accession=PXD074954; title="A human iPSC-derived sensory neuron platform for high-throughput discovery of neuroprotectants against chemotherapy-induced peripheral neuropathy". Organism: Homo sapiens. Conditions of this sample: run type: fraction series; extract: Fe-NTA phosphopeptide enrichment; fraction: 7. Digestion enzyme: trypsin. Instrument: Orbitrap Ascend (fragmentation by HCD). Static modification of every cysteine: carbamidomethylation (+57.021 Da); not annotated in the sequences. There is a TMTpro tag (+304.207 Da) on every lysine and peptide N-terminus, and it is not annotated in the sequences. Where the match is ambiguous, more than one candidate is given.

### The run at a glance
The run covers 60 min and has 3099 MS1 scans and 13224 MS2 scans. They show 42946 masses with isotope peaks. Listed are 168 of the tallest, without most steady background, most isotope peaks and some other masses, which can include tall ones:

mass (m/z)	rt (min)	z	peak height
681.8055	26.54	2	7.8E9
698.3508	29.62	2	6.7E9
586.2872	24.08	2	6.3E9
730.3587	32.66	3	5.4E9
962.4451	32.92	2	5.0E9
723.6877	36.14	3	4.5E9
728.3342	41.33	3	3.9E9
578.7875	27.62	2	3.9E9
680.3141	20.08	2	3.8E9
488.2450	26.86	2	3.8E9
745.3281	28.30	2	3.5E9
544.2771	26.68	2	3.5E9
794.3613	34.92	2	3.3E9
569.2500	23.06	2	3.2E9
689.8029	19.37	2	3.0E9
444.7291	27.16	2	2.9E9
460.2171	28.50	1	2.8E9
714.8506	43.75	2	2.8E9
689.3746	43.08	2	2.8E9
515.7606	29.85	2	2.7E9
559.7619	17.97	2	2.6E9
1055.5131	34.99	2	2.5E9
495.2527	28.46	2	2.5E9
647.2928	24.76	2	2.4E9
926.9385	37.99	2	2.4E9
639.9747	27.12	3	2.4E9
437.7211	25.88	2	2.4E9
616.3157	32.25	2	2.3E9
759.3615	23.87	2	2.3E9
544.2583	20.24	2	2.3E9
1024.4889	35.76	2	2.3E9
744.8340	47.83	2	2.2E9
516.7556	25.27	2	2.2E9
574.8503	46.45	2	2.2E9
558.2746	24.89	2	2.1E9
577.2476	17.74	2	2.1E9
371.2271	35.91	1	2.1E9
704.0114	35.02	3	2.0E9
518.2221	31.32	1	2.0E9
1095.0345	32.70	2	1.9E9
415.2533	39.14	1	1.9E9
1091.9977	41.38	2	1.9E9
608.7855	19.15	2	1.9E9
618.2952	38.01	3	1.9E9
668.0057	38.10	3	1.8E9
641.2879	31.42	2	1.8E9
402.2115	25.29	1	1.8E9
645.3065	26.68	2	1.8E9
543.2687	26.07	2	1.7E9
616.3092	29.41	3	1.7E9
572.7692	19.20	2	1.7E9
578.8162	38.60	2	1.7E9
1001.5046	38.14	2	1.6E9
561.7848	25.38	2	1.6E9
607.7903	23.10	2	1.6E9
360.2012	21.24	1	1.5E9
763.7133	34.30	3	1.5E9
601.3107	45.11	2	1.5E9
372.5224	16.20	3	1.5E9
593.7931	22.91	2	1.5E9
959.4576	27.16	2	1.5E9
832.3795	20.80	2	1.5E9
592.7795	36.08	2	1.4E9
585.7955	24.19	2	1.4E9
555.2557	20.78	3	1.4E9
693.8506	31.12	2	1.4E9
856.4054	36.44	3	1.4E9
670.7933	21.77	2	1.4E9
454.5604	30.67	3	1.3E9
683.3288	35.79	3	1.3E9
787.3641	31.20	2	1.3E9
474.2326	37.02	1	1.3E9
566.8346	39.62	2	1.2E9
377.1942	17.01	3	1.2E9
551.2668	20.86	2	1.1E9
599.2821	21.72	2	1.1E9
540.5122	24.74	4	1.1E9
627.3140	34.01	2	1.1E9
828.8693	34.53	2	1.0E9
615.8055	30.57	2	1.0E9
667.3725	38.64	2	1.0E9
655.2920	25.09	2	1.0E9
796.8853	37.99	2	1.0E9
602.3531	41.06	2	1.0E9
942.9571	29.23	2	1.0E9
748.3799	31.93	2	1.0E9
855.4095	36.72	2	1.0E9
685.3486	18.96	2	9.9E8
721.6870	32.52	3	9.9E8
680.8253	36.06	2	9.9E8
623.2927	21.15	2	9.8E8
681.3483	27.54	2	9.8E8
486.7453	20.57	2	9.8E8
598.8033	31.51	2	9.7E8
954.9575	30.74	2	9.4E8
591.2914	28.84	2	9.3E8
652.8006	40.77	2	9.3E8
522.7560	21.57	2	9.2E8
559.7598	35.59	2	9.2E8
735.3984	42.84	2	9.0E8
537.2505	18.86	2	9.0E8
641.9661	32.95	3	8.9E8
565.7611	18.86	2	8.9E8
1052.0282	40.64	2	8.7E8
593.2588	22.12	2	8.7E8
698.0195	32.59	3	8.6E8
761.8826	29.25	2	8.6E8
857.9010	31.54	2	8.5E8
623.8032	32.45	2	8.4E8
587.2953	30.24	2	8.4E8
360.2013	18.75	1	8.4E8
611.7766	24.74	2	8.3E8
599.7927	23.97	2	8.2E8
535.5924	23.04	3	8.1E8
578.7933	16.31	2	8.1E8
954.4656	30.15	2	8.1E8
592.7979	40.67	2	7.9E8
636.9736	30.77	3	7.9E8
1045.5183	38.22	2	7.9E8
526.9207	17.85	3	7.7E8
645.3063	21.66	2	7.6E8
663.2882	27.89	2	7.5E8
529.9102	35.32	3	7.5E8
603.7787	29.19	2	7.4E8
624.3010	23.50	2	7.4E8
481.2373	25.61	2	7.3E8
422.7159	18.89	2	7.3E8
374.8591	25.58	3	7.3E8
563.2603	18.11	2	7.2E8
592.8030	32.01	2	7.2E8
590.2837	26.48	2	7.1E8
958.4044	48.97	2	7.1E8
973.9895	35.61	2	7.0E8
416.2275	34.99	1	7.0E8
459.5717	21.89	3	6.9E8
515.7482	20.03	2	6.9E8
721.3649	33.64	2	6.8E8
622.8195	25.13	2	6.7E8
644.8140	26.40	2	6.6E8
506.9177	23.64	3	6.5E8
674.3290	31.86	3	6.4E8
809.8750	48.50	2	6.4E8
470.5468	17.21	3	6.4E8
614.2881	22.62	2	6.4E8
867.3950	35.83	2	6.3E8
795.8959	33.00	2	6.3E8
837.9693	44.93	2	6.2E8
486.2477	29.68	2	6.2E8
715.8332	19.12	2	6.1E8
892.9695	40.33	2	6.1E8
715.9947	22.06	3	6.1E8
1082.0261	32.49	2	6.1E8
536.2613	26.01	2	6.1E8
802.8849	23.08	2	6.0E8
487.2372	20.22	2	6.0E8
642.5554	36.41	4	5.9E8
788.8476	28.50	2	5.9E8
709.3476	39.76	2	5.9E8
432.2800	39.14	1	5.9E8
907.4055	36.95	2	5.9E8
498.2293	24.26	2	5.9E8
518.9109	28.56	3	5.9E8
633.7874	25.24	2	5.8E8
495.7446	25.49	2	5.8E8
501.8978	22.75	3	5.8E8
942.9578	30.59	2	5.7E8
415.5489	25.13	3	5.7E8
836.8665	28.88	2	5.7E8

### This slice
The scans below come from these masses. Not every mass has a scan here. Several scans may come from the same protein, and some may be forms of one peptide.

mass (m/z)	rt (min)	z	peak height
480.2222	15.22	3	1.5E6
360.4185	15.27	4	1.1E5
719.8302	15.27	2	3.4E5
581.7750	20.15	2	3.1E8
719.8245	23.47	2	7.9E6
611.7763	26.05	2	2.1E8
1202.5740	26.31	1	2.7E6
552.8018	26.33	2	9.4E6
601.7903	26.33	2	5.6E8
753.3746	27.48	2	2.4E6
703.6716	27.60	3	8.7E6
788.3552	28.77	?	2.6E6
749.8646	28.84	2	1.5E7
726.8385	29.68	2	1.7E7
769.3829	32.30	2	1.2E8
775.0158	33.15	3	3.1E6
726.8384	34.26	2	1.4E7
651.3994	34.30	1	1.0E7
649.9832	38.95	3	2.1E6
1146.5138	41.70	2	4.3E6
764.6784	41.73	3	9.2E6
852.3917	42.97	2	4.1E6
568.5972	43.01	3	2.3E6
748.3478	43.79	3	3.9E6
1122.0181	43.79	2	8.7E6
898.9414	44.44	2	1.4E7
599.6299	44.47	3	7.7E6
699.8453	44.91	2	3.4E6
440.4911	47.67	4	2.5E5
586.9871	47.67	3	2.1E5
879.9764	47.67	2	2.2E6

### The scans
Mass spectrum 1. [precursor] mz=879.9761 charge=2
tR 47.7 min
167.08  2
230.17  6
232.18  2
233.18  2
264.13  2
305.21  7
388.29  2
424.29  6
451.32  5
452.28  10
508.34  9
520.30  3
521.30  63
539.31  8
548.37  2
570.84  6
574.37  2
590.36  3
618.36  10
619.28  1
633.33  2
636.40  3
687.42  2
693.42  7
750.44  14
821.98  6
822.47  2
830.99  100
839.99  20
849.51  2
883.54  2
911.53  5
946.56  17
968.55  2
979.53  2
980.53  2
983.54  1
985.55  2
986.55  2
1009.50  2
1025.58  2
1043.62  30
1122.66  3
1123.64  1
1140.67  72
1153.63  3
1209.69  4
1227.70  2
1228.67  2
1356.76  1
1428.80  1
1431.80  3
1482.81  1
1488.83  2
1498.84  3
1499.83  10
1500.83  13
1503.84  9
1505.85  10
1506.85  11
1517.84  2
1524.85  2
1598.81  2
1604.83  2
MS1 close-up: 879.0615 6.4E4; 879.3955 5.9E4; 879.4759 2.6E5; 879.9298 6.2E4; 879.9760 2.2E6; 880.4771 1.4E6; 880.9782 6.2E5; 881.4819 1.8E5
Peptide matches:
1. FS(ph)PPPVGGQGK	99%
Marked peaks:
- 830.99: precursor-H3PO4++
- 1140.67: y9
- 521.30: b2-H3PO4
- 1043.62: y8
- 946.56: y7
- 750.44: y5
- 452.28: b1
- 618.36: b3-H3PO4
- 508.34: y2
- 305.21: whole tag
- 693.42: y4
- 570.84: y9++
- 424.29: a1
- 451.32: y1
- 911.53: b6-H3PO4
- 1209.69: y10-H3PO4
- 1153.63: b9-H3PO4
- 636.40: y3
- 968.55: b7-H3PO4
- 1009.50: b6
- 1025.58: b8-H3PO4
- 849.51: y6
- 619.28: b2
- 1123.64: y9-NH3

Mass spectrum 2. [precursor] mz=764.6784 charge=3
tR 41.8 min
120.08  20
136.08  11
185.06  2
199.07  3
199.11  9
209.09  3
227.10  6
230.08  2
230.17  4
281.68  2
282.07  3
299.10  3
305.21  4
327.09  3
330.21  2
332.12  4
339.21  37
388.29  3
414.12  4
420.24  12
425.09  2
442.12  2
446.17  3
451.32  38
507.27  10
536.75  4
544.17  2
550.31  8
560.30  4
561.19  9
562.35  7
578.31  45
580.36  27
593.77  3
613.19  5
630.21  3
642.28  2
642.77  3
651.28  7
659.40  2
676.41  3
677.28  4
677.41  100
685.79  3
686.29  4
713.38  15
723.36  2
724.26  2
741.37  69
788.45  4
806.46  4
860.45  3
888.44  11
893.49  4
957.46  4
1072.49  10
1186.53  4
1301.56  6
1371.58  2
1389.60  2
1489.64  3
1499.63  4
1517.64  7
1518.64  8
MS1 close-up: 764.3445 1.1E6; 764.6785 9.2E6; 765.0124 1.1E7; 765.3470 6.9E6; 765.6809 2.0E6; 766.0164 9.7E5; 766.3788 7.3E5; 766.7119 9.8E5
Peptide matches:
1. DSAYFS(ph)DNDSEPEK	99%
Marked peaks:
- 677.41: y3
- 741.37: b4
- 578.31: b3
- 451.32: y1
- 339.21: y3++
- 580.36: y2
- 120.08: imm F
- 713.38: a4
- 420.24: b1
- 888.44: b5
- 136.08: imm Y
- 1072.49: b7-H3PO4
- 507.27: b2
- 199.11: EP-CO internal
- 550.31: a3
- 1518.64: b11-H3PO4 13C
- 1517.64: b11-H3PO4
- 562.35: y2-H2O
- 1301.56: b9-H3PO4
- 227.10: EP internal
- 788.45: y4-H2O
- 806.46: y4
- 893.49: y5
- 957.46: b6-H3PO4
- 560.30: b3-H2O
- 305.21: whole tag
- 1186.53: b8-H3PO4
- 209.09: EP-H2O internal
- 860.45: a5
- 723.36: b4-H2O
- 330.21: y3-H2O++
- 230.08: DN internal
- 281.68: y2-H2O++
- 659.40: y3-H2O

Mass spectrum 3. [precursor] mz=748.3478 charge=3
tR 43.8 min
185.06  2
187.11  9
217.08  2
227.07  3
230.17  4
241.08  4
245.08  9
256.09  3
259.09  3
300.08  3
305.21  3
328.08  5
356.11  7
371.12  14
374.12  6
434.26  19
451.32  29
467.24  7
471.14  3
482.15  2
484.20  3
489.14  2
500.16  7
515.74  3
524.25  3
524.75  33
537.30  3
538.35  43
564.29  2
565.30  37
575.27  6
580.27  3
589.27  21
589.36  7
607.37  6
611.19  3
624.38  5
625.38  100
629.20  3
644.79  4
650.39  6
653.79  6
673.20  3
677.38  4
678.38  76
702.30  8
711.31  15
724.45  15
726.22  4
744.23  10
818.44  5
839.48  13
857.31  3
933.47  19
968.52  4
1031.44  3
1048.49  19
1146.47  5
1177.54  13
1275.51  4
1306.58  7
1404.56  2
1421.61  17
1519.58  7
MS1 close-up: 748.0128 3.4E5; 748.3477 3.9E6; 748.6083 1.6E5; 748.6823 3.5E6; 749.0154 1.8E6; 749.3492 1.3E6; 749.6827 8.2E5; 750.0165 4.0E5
Peptide matches:
1. EMLAS(ph)DDEEDVSSK	99%
Marked peaks:
- 625.38: y3
- 678.38: b3
- 538.35: y2
- 565.30: b2
- 451.32: y1
- 1048.49: b7-H3PO4
- 933.47: b6-H3PO4
- 434.26: b1
- 1421.61: b10-H3PO4
- 724.45: y4
- 1177.54: b8-H3PO4
- 839.48: y5
- 245.08: DE internal
- 187.11: VS internal
- 356.11: DEE-H2O internal
- 1306.58: b9-H3PO4
- 1519.58: b10
- 650.39: a3
- 607.37: y3-H2O
- 374.12: DEE internal
- 818.44: b5-H3PO4
- 1146.47: b7
- 241.08: EE-H2O internal
- 1275.51: b8
- 968.52: y6
- 305.21: whole tag
- 227.07: DE-H2O internal
- 259.09: EE internal
- 1031.44: b6
- 537.30: a2
- 489.14: DDEE internal
- 217.08: DE-CO internal
- 1404.56: b9

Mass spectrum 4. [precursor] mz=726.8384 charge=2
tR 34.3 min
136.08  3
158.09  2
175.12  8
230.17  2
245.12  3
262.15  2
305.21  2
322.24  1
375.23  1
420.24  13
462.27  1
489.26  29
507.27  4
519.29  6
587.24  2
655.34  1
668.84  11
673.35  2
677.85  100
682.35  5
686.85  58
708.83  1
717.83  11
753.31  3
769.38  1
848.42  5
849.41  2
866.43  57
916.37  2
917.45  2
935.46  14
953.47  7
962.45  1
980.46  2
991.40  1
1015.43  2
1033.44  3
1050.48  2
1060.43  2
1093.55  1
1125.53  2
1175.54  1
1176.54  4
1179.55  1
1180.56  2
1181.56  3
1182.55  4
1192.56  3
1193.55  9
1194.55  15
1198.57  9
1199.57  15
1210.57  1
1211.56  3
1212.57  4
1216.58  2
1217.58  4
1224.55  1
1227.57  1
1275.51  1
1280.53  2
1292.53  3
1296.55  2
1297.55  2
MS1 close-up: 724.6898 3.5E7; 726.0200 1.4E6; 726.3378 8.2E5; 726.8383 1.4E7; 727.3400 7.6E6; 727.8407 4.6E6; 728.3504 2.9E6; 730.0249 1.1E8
Peptide matches:
1. DS(ph)PSYGSLSR	99%
Marked peaks:
- 677.85: precursor-H3PO4++
- 866.43: y8
- 489.26: b2-H3PO4
- 935.46: y9-H3PO4
- 420.24: b1
- 717.83: precursor-H2O++
- 175.12: y1
- 519.29: y5
- 682.35: y6
- 848.42: y8-H2O
- 753.31: b4-H2O
- 245.12: y2-NH3
- 1033.44: y9
- 136.08: imm Y
- 1060.43: b7-H2O
- 305.21: whole tag
- 158.09: y1-NH3
- 262.15: y2
- 916.37: b5-H2O
- 587.24: b2
- 1015.43: y9-H2O
- 849.41: y8-NH3
- 980.46: b7-H3PO4
- 673.35: b4-H3PO4
- 462.27: y4
- 769.38: y7
- 375.23: y3
- 1093.55: b8-H3PO4
- 991.40: b6

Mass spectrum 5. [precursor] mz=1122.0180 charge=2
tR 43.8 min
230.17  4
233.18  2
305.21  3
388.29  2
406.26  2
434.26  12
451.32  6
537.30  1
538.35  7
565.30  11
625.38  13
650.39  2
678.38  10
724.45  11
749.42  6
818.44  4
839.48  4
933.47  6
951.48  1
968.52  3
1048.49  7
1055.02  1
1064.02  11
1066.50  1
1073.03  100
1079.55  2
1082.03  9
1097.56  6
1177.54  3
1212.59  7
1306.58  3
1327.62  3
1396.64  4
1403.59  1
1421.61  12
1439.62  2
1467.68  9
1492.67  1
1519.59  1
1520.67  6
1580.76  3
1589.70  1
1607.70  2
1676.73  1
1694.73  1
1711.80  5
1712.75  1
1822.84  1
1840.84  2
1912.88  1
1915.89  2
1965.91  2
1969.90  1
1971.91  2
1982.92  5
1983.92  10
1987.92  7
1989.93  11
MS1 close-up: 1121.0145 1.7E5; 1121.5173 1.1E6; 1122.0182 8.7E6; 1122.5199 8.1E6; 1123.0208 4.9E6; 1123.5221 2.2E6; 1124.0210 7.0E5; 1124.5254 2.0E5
The same neutral mass as scan 3, in a different charge state and at about the same time. Shared peaks include scan 3's b3, b10, y1, y2, y3, y4, y5 and y6.
Peptide matches:
1. EMLAS(ph)DDEEDVSSK	99%
Marked peaks:
- 1073.03: precursor-H3PO4++
- 625.38: y3
- 434.26: b1
- 1421.61: b10-H3PO4
- 565.30: b2
- 724.45: y4
- 678.38: b3
- 1467.68: y11-H3PO4
- 1212.59: y8
- 1048.49: b7-H3PO4
- 538.35: y2
- 1097.56: y7
- 749.42: b4
- 451.32: y1
- 933.47: b6-H3PO4
- 1520.67: b11-H3PO4
- 1711.80: y13-H3PO4
- 1396.64: y10-H3PO4
- 839.48: y5
- 818.44: b5-H3PO4
- 1327.62: y9
- 1580.76: y12-H3PO4
- 968.52: y6
- 305.21: whole tag
- 1306.58: b9-H3PO4
- 1177.54: b8-H3PO4
- 650.39: a3
- 1607.70: b12-H3PO4
- 1079.55: y7-H2O
- 406.26: a1
- 537.30: a2
- 1519.59: b10
- 1694.73: b13-H3PO4

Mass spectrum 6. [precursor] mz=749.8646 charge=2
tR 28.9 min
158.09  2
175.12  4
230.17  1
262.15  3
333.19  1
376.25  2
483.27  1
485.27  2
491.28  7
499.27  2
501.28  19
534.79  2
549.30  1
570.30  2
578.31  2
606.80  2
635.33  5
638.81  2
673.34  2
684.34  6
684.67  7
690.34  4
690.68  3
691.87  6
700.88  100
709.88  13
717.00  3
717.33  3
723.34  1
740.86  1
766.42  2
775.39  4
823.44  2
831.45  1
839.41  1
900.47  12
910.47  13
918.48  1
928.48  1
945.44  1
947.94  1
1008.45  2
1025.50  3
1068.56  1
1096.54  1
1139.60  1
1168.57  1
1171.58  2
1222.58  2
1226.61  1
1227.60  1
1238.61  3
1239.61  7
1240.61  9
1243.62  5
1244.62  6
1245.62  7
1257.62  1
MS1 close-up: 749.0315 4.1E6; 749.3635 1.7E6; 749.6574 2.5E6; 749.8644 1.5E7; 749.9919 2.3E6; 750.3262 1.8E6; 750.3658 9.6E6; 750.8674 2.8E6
Peptide matches:
1. ADSGPVS(ph)PAASR	99%
Marked peaks:
- 700.88: precursor-H3PO4++
- 501.28: y5
- 910.47: y10-H3PO4
- 900.47: b7-H3PO4
- 491.28: b2
- 635.33: b4
- 175.12: y1
- 1025.50: y11-H3PO4
- 262.15: y2
- 823.44: y9-H3PO4
- 376.25: b1
- 570.30: y6-H3PO4
- 766.42: y8-H3PO4
- 1008.45: y10
- 158.09: y1-NH3
- 578.31: b3
- 831.45: b6
- 1068.56: b9-H3PO4
- 740.86: precursor-H2O++
- 333.19: y3
- 483.27: y5-H2O
- 1139.60: b10-H3PO4

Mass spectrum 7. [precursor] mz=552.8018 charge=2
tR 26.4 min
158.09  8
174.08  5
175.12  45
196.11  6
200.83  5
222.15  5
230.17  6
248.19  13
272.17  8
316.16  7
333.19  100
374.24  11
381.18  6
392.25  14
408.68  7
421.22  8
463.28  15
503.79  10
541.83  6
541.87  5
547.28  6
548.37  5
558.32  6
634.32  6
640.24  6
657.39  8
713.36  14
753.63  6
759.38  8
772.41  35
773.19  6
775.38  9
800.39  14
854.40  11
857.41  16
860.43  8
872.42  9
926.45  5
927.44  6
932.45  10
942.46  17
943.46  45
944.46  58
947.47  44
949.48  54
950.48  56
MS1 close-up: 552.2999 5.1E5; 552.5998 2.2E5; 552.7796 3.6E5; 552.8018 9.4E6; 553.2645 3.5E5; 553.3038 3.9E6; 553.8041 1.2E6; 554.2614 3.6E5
Peptide matches:
1. SPS(-h2o)VDSAR	80%
2. something else	20%
Marked peaks:
- 333.19: y3
- 175.12: y1
- 772.41: b5
- 713.36: y7
- 392.25: b1
- 657.39: b4
- 158.09: y1-NH3
- 316.16: y3-NH3
- 558.32: b3
- 547.28: y5
- 381.18: PS(-h2o)VD internal

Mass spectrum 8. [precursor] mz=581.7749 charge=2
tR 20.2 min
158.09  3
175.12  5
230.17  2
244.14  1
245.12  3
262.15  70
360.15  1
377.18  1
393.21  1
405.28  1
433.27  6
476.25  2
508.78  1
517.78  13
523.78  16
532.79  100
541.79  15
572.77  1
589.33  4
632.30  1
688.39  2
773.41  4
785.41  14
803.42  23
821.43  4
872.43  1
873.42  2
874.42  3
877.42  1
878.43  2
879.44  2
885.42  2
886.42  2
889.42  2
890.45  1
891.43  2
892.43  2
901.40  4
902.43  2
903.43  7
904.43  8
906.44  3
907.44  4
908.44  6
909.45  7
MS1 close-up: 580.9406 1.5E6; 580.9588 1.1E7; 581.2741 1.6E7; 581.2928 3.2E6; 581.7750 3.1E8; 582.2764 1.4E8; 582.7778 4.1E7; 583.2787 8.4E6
Peptide matches:
1. QSS(ph)VDSR	50%
2. QS(ph)SVDSR	45%
These differ only in where the modification sits.
Marked peaks (best match):
- 532.79: precursor-H3PO4++
- 262.15: y2
- 803.42: b5-H3PO4
- 433.27: b1
- 175.12: y1
- 589.33: b3-H3PO4
- 901.40: b5
- 245.12: y2-NH3
- 158.09: y1-NH3
- 476.25: y4
- 688.39: b4-H3PO4
- 377.18: y3
- 632.30: y6-H3PO4
- 890.45: b6-H3PO4
- 244.14: y2-H2O
- 572.77: precursor-H2O++
- 360.15: y3-NH3
- 405.28: a1

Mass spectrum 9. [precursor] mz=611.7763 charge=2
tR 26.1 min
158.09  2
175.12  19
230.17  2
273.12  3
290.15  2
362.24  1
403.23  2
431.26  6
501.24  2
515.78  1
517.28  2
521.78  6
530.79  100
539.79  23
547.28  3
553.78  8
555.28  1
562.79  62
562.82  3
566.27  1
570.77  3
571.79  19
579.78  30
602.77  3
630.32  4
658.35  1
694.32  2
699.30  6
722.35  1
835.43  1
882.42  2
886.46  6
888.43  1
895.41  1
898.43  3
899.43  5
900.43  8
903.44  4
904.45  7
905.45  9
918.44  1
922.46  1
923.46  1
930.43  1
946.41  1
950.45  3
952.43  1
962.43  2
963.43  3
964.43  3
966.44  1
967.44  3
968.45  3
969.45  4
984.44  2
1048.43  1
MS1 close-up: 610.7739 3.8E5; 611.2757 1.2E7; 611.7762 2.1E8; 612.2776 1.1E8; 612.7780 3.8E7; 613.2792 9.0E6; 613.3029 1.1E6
Peptide matches:
1. GS(ph)M(ox)GSLDR	99%
Marked peaks:
- 562.79: precursor-H3PO4++
- 579.78: precursor-CH4SO++
- 175.12: y1
- 431.26: b2-H3PO4
- 630.32: y6-CH4SO
- 547.28: y5
- 950.45: b7-H3PO4
- 602.77: precursor-H2O++
- 273.12: y2-NH3
- 158.09: y1-NH3
- 694.32: y6
- 403.23: y3
- 984.44: b7-CH4SO
- 501.24: a2
- 290.15: y2
- 362.24: b1
- 722.35: b5-H3PO4
- 1048.43: b7
- 835.43: b6-H3PO4

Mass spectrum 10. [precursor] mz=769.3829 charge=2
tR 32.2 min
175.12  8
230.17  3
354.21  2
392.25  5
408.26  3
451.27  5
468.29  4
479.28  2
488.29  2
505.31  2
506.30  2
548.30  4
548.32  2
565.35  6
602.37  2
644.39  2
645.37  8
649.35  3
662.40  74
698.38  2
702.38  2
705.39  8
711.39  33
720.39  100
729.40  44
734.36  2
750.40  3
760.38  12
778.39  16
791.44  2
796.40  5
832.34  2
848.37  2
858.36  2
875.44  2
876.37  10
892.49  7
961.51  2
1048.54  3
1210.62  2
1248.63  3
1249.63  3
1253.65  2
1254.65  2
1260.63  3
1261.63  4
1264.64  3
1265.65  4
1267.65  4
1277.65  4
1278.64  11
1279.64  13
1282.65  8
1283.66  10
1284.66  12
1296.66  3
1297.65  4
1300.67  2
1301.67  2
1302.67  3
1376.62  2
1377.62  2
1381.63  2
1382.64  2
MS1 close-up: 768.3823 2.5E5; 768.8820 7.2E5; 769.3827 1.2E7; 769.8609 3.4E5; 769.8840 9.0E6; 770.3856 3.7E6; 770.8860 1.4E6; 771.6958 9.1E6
Peptide matches:
1. SSS(ph)TEPPPPVR	98%
Marked peaks:
- 720.39: precursor-H3PO4++
- 662.40: y6
- 778.39: b5-H3PO4
- 760.38: precursor-H2O++
- 876.37: b5
- 645.37: y6-NH3
- 175.12: y1
- 892.49: y8
- 565.35: y5
- 392.25: b1
- 451.27: y4-NH3
- 548.30: b3-H3PO4
- 468.29: y4
- 1048.54: y10-H3PO4
- 649.35: b4-H3PO4
- 791.44: y7
- 548.32: y5-NH3
- 858.36: b5-H2O
- 875.44: b6-H3PO4
- 488.29: PPPPV internal
- 961.51: y9-H3PO4
- 848.37: a5
- 479.28: b2
- 354.21: y3-NH3

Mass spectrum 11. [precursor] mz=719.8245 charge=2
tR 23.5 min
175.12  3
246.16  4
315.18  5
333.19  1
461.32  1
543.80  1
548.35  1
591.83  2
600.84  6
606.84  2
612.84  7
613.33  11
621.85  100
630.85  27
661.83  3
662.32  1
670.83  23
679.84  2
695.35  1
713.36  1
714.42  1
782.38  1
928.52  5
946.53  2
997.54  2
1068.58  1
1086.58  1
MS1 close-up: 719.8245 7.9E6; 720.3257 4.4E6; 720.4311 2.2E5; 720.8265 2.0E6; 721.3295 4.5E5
Peptide matches:
1. RS(ph)PSVDS(ph)AR	75%
2. RSPS(ph)VDS(ph)AR	20%
These differ only in where the modification sits.
Marked peaks (best match):
- 670.83: precursor-H3PO4++
- 315.18: y3-H3PO4
- 928.52: b6-H3PO4
- 246.16: y2
- 175.12: y1
- 714.42: b4-H3PO4
- 461.32: b1
- 713.36: y7-H3PO4

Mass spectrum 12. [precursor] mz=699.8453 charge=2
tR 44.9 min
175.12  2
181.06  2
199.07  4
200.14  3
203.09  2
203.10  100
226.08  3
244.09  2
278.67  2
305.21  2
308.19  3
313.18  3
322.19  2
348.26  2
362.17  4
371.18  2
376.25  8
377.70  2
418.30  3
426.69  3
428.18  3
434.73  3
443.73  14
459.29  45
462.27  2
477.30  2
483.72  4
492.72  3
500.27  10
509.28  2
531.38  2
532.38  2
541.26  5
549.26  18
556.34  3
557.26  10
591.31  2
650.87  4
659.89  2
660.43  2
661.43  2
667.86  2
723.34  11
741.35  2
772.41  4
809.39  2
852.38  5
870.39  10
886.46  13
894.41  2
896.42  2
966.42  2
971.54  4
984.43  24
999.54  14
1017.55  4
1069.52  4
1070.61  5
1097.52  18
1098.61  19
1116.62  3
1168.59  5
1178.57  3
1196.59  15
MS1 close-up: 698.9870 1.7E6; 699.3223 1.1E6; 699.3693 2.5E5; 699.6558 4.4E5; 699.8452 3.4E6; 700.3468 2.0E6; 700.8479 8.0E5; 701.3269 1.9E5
Peptide matches:
1. AT(ph)PSENLVPS	99%
Marked peaks:
- 203.10: y2
- 459.29: b2-H3PO4
- 984.43: b6
- 1098.61: b8-H3PO4
- 1097.52: b7
- 1196.59: b8
- 999.54: b7-H3PO4
- 886.46: b6-H3PO4
- 723.34: b4-H2O
- 870.39: b5
- 557.26: b2
- 376.25: b1
- 852.38: b5-H2O
- 541.26: PSENL internal
- 1168.59: a8
- 772.41: b5-H3PO4
- 1069.52: a7
- 556.34: b3-H3PO4
- 226.08: EN-H2O internal
- 1178.57: b8-H2O
- 428.18: PSEN internal
- 244.09: EN internal
- 348.26: a1
- 305.21: whole tag
- 966.42: b6-H2O
- 741.35: b4

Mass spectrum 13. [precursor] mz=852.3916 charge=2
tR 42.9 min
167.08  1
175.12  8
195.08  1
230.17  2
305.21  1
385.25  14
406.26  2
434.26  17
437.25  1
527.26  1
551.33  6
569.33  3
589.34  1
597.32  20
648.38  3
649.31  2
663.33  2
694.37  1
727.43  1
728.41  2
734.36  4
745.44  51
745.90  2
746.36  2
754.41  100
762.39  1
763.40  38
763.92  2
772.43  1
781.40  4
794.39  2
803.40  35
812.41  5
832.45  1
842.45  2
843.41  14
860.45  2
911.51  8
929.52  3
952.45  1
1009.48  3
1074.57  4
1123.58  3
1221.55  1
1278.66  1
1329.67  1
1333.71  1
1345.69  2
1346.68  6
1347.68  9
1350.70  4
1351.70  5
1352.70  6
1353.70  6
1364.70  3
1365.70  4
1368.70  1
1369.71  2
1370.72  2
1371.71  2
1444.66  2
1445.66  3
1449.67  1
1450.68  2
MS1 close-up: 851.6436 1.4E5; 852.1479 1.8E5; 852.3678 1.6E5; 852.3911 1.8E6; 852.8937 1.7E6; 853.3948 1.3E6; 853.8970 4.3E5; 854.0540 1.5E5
Peptide matches:
1. EYPS(ph)PPPS(ph)PLR	99%
Marked peaks:
- 745.44: y7-H3PO4
- 763.40: b4-H3PO4
- 803.40: precursor-H3PO4++
- 597.32: b2
- 434.26: b1
- 843.41: y7
- 385.25: y3
- 175.12: y1
- 551.33: y5-H3PO4
- 569.33: a2
- 1009.48: y9-H3PO4
- 648.38: y6-H3PO4
- 860.45: b5-H3PO4
- 406.26: a1
- 746.36: y6
- 649.31: y5
- 305.21: whole tag
- 1221.55: b8-H3PO4
- 694.37: b3

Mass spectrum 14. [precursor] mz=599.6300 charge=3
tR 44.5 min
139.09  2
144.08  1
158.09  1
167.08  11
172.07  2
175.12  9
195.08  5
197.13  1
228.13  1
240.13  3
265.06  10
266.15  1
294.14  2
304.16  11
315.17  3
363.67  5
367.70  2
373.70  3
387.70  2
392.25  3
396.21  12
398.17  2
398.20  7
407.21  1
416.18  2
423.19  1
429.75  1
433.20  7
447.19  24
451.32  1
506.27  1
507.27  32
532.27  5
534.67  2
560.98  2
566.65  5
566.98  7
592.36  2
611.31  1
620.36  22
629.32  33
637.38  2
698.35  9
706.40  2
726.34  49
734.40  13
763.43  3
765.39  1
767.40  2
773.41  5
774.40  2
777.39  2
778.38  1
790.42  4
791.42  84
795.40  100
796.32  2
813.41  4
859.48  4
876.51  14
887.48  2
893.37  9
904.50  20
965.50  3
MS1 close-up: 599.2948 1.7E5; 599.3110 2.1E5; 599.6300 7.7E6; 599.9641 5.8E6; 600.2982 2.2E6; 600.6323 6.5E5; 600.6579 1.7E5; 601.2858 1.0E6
Peptide matches:
1. SDLNGLPS(ph)PVEER	99%
Marked peaks:
- 795.40: y7-H3PO4
- 791.42: b5
- 629.32: y5
- 507.27: b2
- 447.19: y7++
- 620.36: b3
- 904.50: b6
- 876.51: a6
- 734.40: b4
- 304.16: y2
- 265.06: PS(ph) internal
- 893.37: y7
- 175.12: y1
- 698.35: y6-H3PO4
- 433.20: y3
- 398.20: y7-H3PO4++
- 532.27: y4
- 773.41: b5-H2O
- 763.43: a5
- 392.25: b1
- 315.17: y5++
- 965.50: y9-H3PO4
- 887.48: b6-NH3
- 172.07: NG internal
- 796.32: y6
- 592.36: a3
- 706.40: a4
- 774.40: b5-NH3
- 416.18: y3-NH3
- 144.08: NG-CO internal
- 611.31: y5-H2O
- 228.13: LN internal
- 158.09: y1-NH3
- 197.13: PV internal

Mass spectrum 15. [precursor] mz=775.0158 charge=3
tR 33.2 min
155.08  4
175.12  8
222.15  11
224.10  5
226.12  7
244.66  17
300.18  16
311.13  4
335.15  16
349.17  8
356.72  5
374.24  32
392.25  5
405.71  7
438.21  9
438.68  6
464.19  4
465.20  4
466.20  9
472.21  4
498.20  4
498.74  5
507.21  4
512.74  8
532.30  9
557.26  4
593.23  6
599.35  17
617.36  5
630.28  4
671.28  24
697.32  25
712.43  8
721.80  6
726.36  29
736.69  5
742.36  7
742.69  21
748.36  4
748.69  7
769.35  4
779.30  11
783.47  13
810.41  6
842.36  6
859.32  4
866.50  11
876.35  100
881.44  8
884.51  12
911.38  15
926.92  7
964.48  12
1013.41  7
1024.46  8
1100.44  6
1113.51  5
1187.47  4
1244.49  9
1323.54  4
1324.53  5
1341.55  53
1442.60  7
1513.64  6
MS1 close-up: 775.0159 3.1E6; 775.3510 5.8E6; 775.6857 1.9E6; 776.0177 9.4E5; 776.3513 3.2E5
Peptide matches:
1. S(ph)PQLATPGSSHPGEEECR	99%
Marked peaks:
- 876.35: y7
- 1341.55: y12
- 697.32: b3
- 671.28: y12++
- 599.35: b3-H3PO4
- 335.15: y2
- 783.47: b5-H3PO4
- 964.48: b6-H2O
- 884.51: b6-H3PO4
- 779.30: y6
- 1244.49: y11
- 466.20: PGSSH internal
- 712.43: b4-H3PO4
- 175.12: y1
- 881.44: b5
- 1013.41: y8
- 1442.60: y13
- 742.36: precursor-H3PO4+++
- 226.12: PQ internal
- 438.68: y7++
- 593.23: y4
- 1100.44: y9
- 810.41: b4
- 721.80: y13++
- 1513.64: y14
- 1324.53: y12-NH3
- 859.32: y7-NH3
- 498.20: y8-H2O++
- 464.19: y3
- 155.08: PG internal
- 1187.47: y10
- 769.35: precursor-NH3+++
- 507.21: y8++
- 472.21: b1
- 1323.54: y12-H2O

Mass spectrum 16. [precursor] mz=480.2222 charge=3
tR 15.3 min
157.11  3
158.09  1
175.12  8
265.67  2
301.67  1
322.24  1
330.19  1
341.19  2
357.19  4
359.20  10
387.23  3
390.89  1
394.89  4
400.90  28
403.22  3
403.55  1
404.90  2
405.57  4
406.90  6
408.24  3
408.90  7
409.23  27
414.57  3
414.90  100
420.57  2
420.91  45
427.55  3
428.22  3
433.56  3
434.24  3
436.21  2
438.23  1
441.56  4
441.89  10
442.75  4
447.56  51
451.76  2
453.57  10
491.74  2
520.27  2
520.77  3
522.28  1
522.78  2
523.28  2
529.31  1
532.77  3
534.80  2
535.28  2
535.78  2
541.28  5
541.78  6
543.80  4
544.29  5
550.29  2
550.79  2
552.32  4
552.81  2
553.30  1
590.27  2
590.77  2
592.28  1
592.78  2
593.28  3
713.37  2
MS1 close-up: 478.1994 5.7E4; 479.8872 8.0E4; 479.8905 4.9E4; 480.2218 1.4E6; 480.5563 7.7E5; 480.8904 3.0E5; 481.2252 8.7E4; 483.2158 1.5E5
Peptide matches:
1. S(ph)RERS(ph)PSR	90%
Marked peaks:
- 447.56: precursor-H3PO4+++
- 359.20: y3
- 175.12: y1
- 357.19: y6-H3PO4++
- 428.22: y4-H3PO4
- 408.24: b4-H3PO4++
- 157.11: y1-H2O
- 491.74: b5-H3PO4++
- 265.67: b2-H3PO4++
- 713.37: y6-H3PO4
- 341.19: y3-H2O
- 330.19: b3-H3PO4++
- 158.09: y1-NH3

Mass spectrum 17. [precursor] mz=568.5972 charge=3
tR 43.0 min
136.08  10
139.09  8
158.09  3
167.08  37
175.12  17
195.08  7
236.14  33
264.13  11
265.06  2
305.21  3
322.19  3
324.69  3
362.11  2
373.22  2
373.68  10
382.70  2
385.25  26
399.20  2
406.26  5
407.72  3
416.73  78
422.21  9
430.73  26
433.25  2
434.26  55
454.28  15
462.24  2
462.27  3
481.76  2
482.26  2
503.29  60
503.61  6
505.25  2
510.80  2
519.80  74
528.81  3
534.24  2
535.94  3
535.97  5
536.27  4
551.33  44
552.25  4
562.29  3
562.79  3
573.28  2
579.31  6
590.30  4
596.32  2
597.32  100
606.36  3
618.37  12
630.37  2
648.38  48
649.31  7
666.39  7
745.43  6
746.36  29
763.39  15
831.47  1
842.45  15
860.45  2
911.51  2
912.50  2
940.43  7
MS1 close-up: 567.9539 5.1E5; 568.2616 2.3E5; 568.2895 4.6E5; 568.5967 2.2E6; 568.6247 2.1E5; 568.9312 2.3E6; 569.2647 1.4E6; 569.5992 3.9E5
Same neutral mass as scan 13, in a different charge state and at about the same time. The peaks in common include scan 13's b1, b2, y1, y3, y5 and y6.
Peptide matches:
1. EYPS(ph)PPPS(ph)PLR	99%
Marked peaks:
- 597.32: b2
- 434.26: b1
- 648.38: y6-H3PO4
- 551.33: y5-H3PO4
- 746.36: y6
- 385.25: y3
- 175.12: y1
- 763.39: b4-H3PO4
- 454.28: y4-H3PO4
- 136.08: imm Y
- 373.68: y6++
- 422.21: y7++
- 649.31: y5
- 745.43: y7-H3PO4
- 579.31: b2-H2O
- 406.26: a1
- 536.27: precursor-H3PO4+++ 13C
- 552.25: y4
- 324.69: y6-H3PO4++
- 535.94: precursor-H3PO4+++
- 305.21: whole tag
- 158.09: y1-NH3
- 373.22: y7-H3PO4++
- 505.25: y9-H3PO4++
- 860.45: b5-H3PO4
- 534.24: y4-H2O
- 265.06: PS(ph) internal
- 362.11: PS(ph)P internal

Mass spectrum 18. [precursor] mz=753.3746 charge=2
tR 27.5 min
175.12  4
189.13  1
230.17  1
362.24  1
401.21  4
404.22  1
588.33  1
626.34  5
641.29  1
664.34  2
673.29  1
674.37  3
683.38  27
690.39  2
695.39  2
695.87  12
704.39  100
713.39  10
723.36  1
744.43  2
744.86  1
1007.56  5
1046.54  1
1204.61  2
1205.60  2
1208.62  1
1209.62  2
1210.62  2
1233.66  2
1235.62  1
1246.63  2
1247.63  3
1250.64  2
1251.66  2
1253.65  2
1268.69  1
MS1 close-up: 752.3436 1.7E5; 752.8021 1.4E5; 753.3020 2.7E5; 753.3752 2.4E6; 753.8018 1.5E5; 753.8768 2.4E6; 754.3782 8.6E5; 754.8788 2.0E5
Peptide matches: no reliable match

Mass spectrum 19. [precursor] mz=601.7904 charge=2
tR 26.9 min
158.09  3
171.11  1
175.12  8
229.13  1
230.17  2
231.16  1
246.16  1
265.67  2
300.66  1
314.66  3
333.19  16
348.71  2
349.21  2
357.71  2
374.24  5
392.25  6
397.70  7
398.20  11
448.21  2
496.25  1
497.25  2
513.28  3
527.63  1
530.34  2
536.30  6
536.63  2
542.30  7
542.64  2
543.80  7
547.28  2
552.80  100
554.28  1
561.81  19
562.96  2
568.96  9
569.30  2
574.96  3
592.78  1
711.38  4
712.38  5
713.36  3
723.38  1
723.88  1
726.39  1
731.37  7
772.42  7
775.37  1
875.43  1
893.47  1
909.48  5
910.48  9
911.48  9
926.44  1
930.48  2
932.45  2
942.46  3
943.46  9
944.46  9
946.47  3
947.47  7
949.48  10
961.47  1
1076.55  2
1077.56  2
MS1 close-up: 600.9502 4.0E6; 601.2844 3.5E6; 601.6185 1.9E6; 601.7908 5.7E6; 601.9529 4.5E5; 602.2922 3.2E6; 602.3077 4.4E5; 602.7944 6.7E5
Peptide matches:
1. S(ph)PSVDSAR	90%
2. SPS(ph)VDSAR	10%
These differ only in where the modification sits.
Marked peaks (best match):
- 552.80: precursor-H3PO4++
- 333.19: y3
- 175.12: y1
- 731.37: y7
- 772.42: b5-H3PO4
- 713.36: y7-H2O
- 158.09: y1-NH3
- 448.21: y4
- 547.28: y5
- 930.48: b7-H3PO4
- 229.13: y2-NH3
- 592.78: precursor-H2O++
- 246.16: y2

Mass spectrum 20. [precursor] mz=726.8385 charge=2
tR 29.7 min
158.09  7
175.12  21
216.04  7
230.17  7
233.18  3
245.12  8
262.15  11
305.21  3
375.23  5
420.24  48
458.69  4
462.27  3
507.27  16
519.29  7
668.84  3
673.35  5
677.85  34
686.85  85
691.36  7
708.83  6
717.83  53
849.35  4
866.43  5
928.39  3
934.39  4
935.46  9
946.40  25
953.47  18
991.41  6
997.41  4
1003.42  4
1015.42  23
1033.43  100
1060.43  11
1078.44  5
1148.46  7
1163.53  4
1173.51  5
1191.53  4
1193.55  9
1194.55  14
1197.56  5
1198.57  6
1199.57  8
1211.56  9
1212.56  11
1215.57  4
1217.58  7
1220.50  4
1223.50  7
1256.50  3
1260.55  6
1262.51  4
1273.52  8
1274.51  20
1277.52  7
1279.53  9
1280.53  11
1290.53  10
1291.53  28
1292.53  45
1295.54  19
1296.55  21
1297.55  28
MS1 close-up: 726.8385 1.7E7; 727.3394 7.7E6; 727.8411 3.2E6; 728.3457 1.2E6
The same precursor as scan 4, but 5 min earlier. A modification may sit on another residue here, which would move the fragments between the two sites. The peaks in common include scan 4's b1, b6, y1, y2, y3, y4, y5 and y9.
Peptide matches:
1. DSPSY(ph)GSLSR	99%
Marked peaks:
- 1033.43: y9
- 717.83: precursor-H2O++
- 420.24: b1
- 677.85: precursor-H3PO4++
- 946.40: y8
- 1015.42: y9-H2O
- 175.12: y1
- 507.27: b2
- 262.15: y2
- 1060.43: b7-H2O
- 245.12: y2-NH3
- 216.04: imm Y(ph)
- 158.09: y1-NH3
- 519.29: y5
- 691.36: b4
- 991.41: b6
- 1260.55: b9-H2O
- 375.23: y3
- 1173.51: b8-H2O
- 673.35: b4-H2O
- 1078.44: b7
- 934.39: b5
- 849.35: y7
- 1163.53: a8
- 1191.53: b8
- 462.27: y4
- 305.21: whole tag
- 928.39: y8-H2O

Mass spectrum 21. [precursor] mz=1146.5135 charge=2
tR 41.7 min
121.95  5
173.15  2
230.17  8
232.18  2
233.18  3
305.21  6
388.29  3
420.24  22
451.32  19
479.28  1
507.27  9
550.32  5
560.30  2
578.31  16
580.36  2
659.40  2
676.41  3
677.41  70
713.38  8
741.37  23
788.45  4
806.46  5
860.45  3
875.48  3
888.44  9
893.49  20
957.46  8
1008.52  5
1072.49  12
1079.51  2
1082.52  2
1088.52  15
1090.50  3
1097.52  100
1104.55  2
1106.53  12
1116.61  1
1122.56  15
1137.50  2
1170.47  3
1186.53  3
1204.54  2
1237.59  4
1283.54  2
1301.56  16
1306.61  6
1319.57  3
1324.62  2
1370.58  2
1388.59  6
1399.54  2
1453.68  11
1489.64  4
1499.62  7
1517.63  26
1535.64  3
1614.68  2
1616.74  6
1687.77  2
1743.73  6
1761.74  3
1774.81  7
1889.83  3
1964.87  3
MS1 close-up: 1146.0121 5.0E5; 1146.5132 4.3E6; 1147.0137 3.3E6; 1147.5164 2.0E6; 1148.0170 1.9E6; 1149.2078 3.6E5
Same neutral mass as scan 2, in a different charge state and at about the same time. The peaks in common include scan 2's b3, b4, b5, y1, y2, y3, y4 and y5.
Peptide matches:
1. DSAYFS(ph)DNDSEPEK	99%
Marked peaks:
- 1097.52: precursor-H3PO4++
- 677.41: y3
- 1517.63: b11-H3PO4
- 741.37: b4
- 420.24: b1
- 893.49: y5
- 451.32: y1
- 1301.56: b9-H3PO4
- 578.31: b3
- 1122.56: y7
- 1072.49: b7-H3PO4
- 1453.68: y10-H3PO4
- 888.44: b5
- 507.27: b2
- 957.46: b6-H3PO4
- 713.38: a4
- 1774.81: y13-H3PO4
- 305.21: whole tag
- 1306.61: y9-H3PO4
- 1616.74: y11-H3PO4
- 1743.73: b13-H3PO4
- 1388.59: b10-H3PO4
- 806.46: y4
- 550.32: a3
- 1008.52: y6
- 1237.59: y8
- 788.45: y4-H2O
- 1186.53: b8-H3PO4
- 875.48: y5-H2O
- 860.45: a5
- 1170.47: b7
- 1687.77: y12-H3PO4
- 580.36: y2
- 659.40: y3-H2O
- 1137.50: precursor-H2O++
- 1399.54: b9
- 560.30: b3-H2O
- 1614.68: b12-H3PO4
- 1104.55: y7-H2O
- 479.28: a2

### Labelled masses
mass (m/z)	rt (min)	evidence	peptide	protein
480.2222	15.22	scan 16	S(ph)RERS(ph)PSR	CPSF7
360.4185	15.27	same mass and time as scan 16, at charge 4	S(ph)RERS(ph)PSR	CPSF7
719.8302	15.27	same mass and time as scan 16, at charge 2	S(ph)RERS(ph)PSR	CPSF7
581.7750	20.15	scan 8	QSS(ph)VDSR (site uncertain)	TANC2
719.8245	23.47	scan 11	RS(ph)PSVDS(ph)AR (site uncertain)	ARVCF
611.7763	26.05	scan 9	GS(ph)M(ox)GSLDR	ARVCF
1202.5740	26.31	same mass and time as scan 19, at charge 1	S(ph)PSVDSAR (site uncertain)	ARVCF
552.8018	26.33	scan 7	SPS(-h2o)VDSAR (uncertain)	ARVCF, if the peptide is right
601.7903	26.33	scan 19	S(ph)PSVDSAR (site uncertain)	ARVCF
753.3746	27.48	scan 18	no label	-
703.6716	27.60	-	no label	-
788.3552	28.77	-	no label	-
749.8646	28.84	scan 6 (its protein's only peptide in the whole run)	ADSGPVS(ph)PAASR	PDZD2 (rests on one peptide)
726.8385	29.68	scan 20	DSPSY(ph)GSLSR	ARVCF
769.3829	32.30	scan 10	SSS(ph)TEPPPPVR	CPSF7
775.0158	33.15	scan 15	S(ph)PQLATPGSSHPGEEECR	SETD5
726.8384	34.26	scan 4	DS(ph)PSYGSLSR	ARVCF
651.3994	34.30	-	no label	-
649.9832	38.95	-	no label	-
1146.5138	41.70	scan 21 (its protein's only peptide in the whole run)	DSAYFS(ph)DNDSEPEK	LMTK2 (rests on one peptide)
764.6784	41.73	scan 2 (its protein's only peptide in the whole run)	DSAYFS(ph)DNDSEPEK	LMTK2 (rests on one peptide)
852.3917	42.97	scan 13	EYPS(ph)PPPS(ph)PLR	TANC2
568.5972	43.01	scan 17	EYPS(ph)PPPS(ph)PLR	TANC2
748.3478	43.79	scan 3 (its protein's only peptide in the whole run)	EMLAS(ph)DDEEDVSSK	NEXN (rests on one peptide)
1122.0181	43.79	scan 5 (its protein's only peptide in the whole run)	EMLAS(ph)DDEEDVSSK	NEXN (rests on one peptide)
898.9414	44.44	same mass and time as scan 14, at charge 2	SDLNGLPS(ph)PVEER	SETD5
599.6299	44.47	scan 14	SDLNGLPS(ph)PVEER	SETD5
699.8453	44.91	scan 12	AT(ph)PSENLVPS	CPSF7
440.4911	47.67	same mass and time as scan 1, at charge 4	FS(ph)PPPVGGQGK	TANC2
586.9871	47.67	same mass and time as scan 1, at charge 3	FS(ph)PPPVGGQGK	TANC2
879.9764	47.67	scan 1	FS(ph)PPPVGGQGK	TANC2

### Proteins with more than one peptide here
- Scans 1, 8, 13 and 17: 3 peptides of Protein TANC2 (TANC2, Q9HCD6). These scans cover residues 34-40 and 1516-1537 of its 1990 residues.
- Scans 4, 9, 11, 19 and 20: 4 peptides of Splicing regulator ARVCF (ARVCF, O00192). These scans cover residues 197-206, 331-338 and 342-350 of its 962 residues. Scan 7 may belong here too.
- Scans 10, 12 and 16: 3 peptides of Cleavage and polyadenylation specificity factor subunit 7 (CPSF7, Q8N684). These scans cover residues 46-56, 202-211 and 423-430 of its 471 residues.
- Scans 14 and 15: 2 peptides of Histone-lysine N-methyltransferase SETD5 (SETD5, Q9C0A6). These scans cover residues 65-77 and 865-882 of its 1442 residues.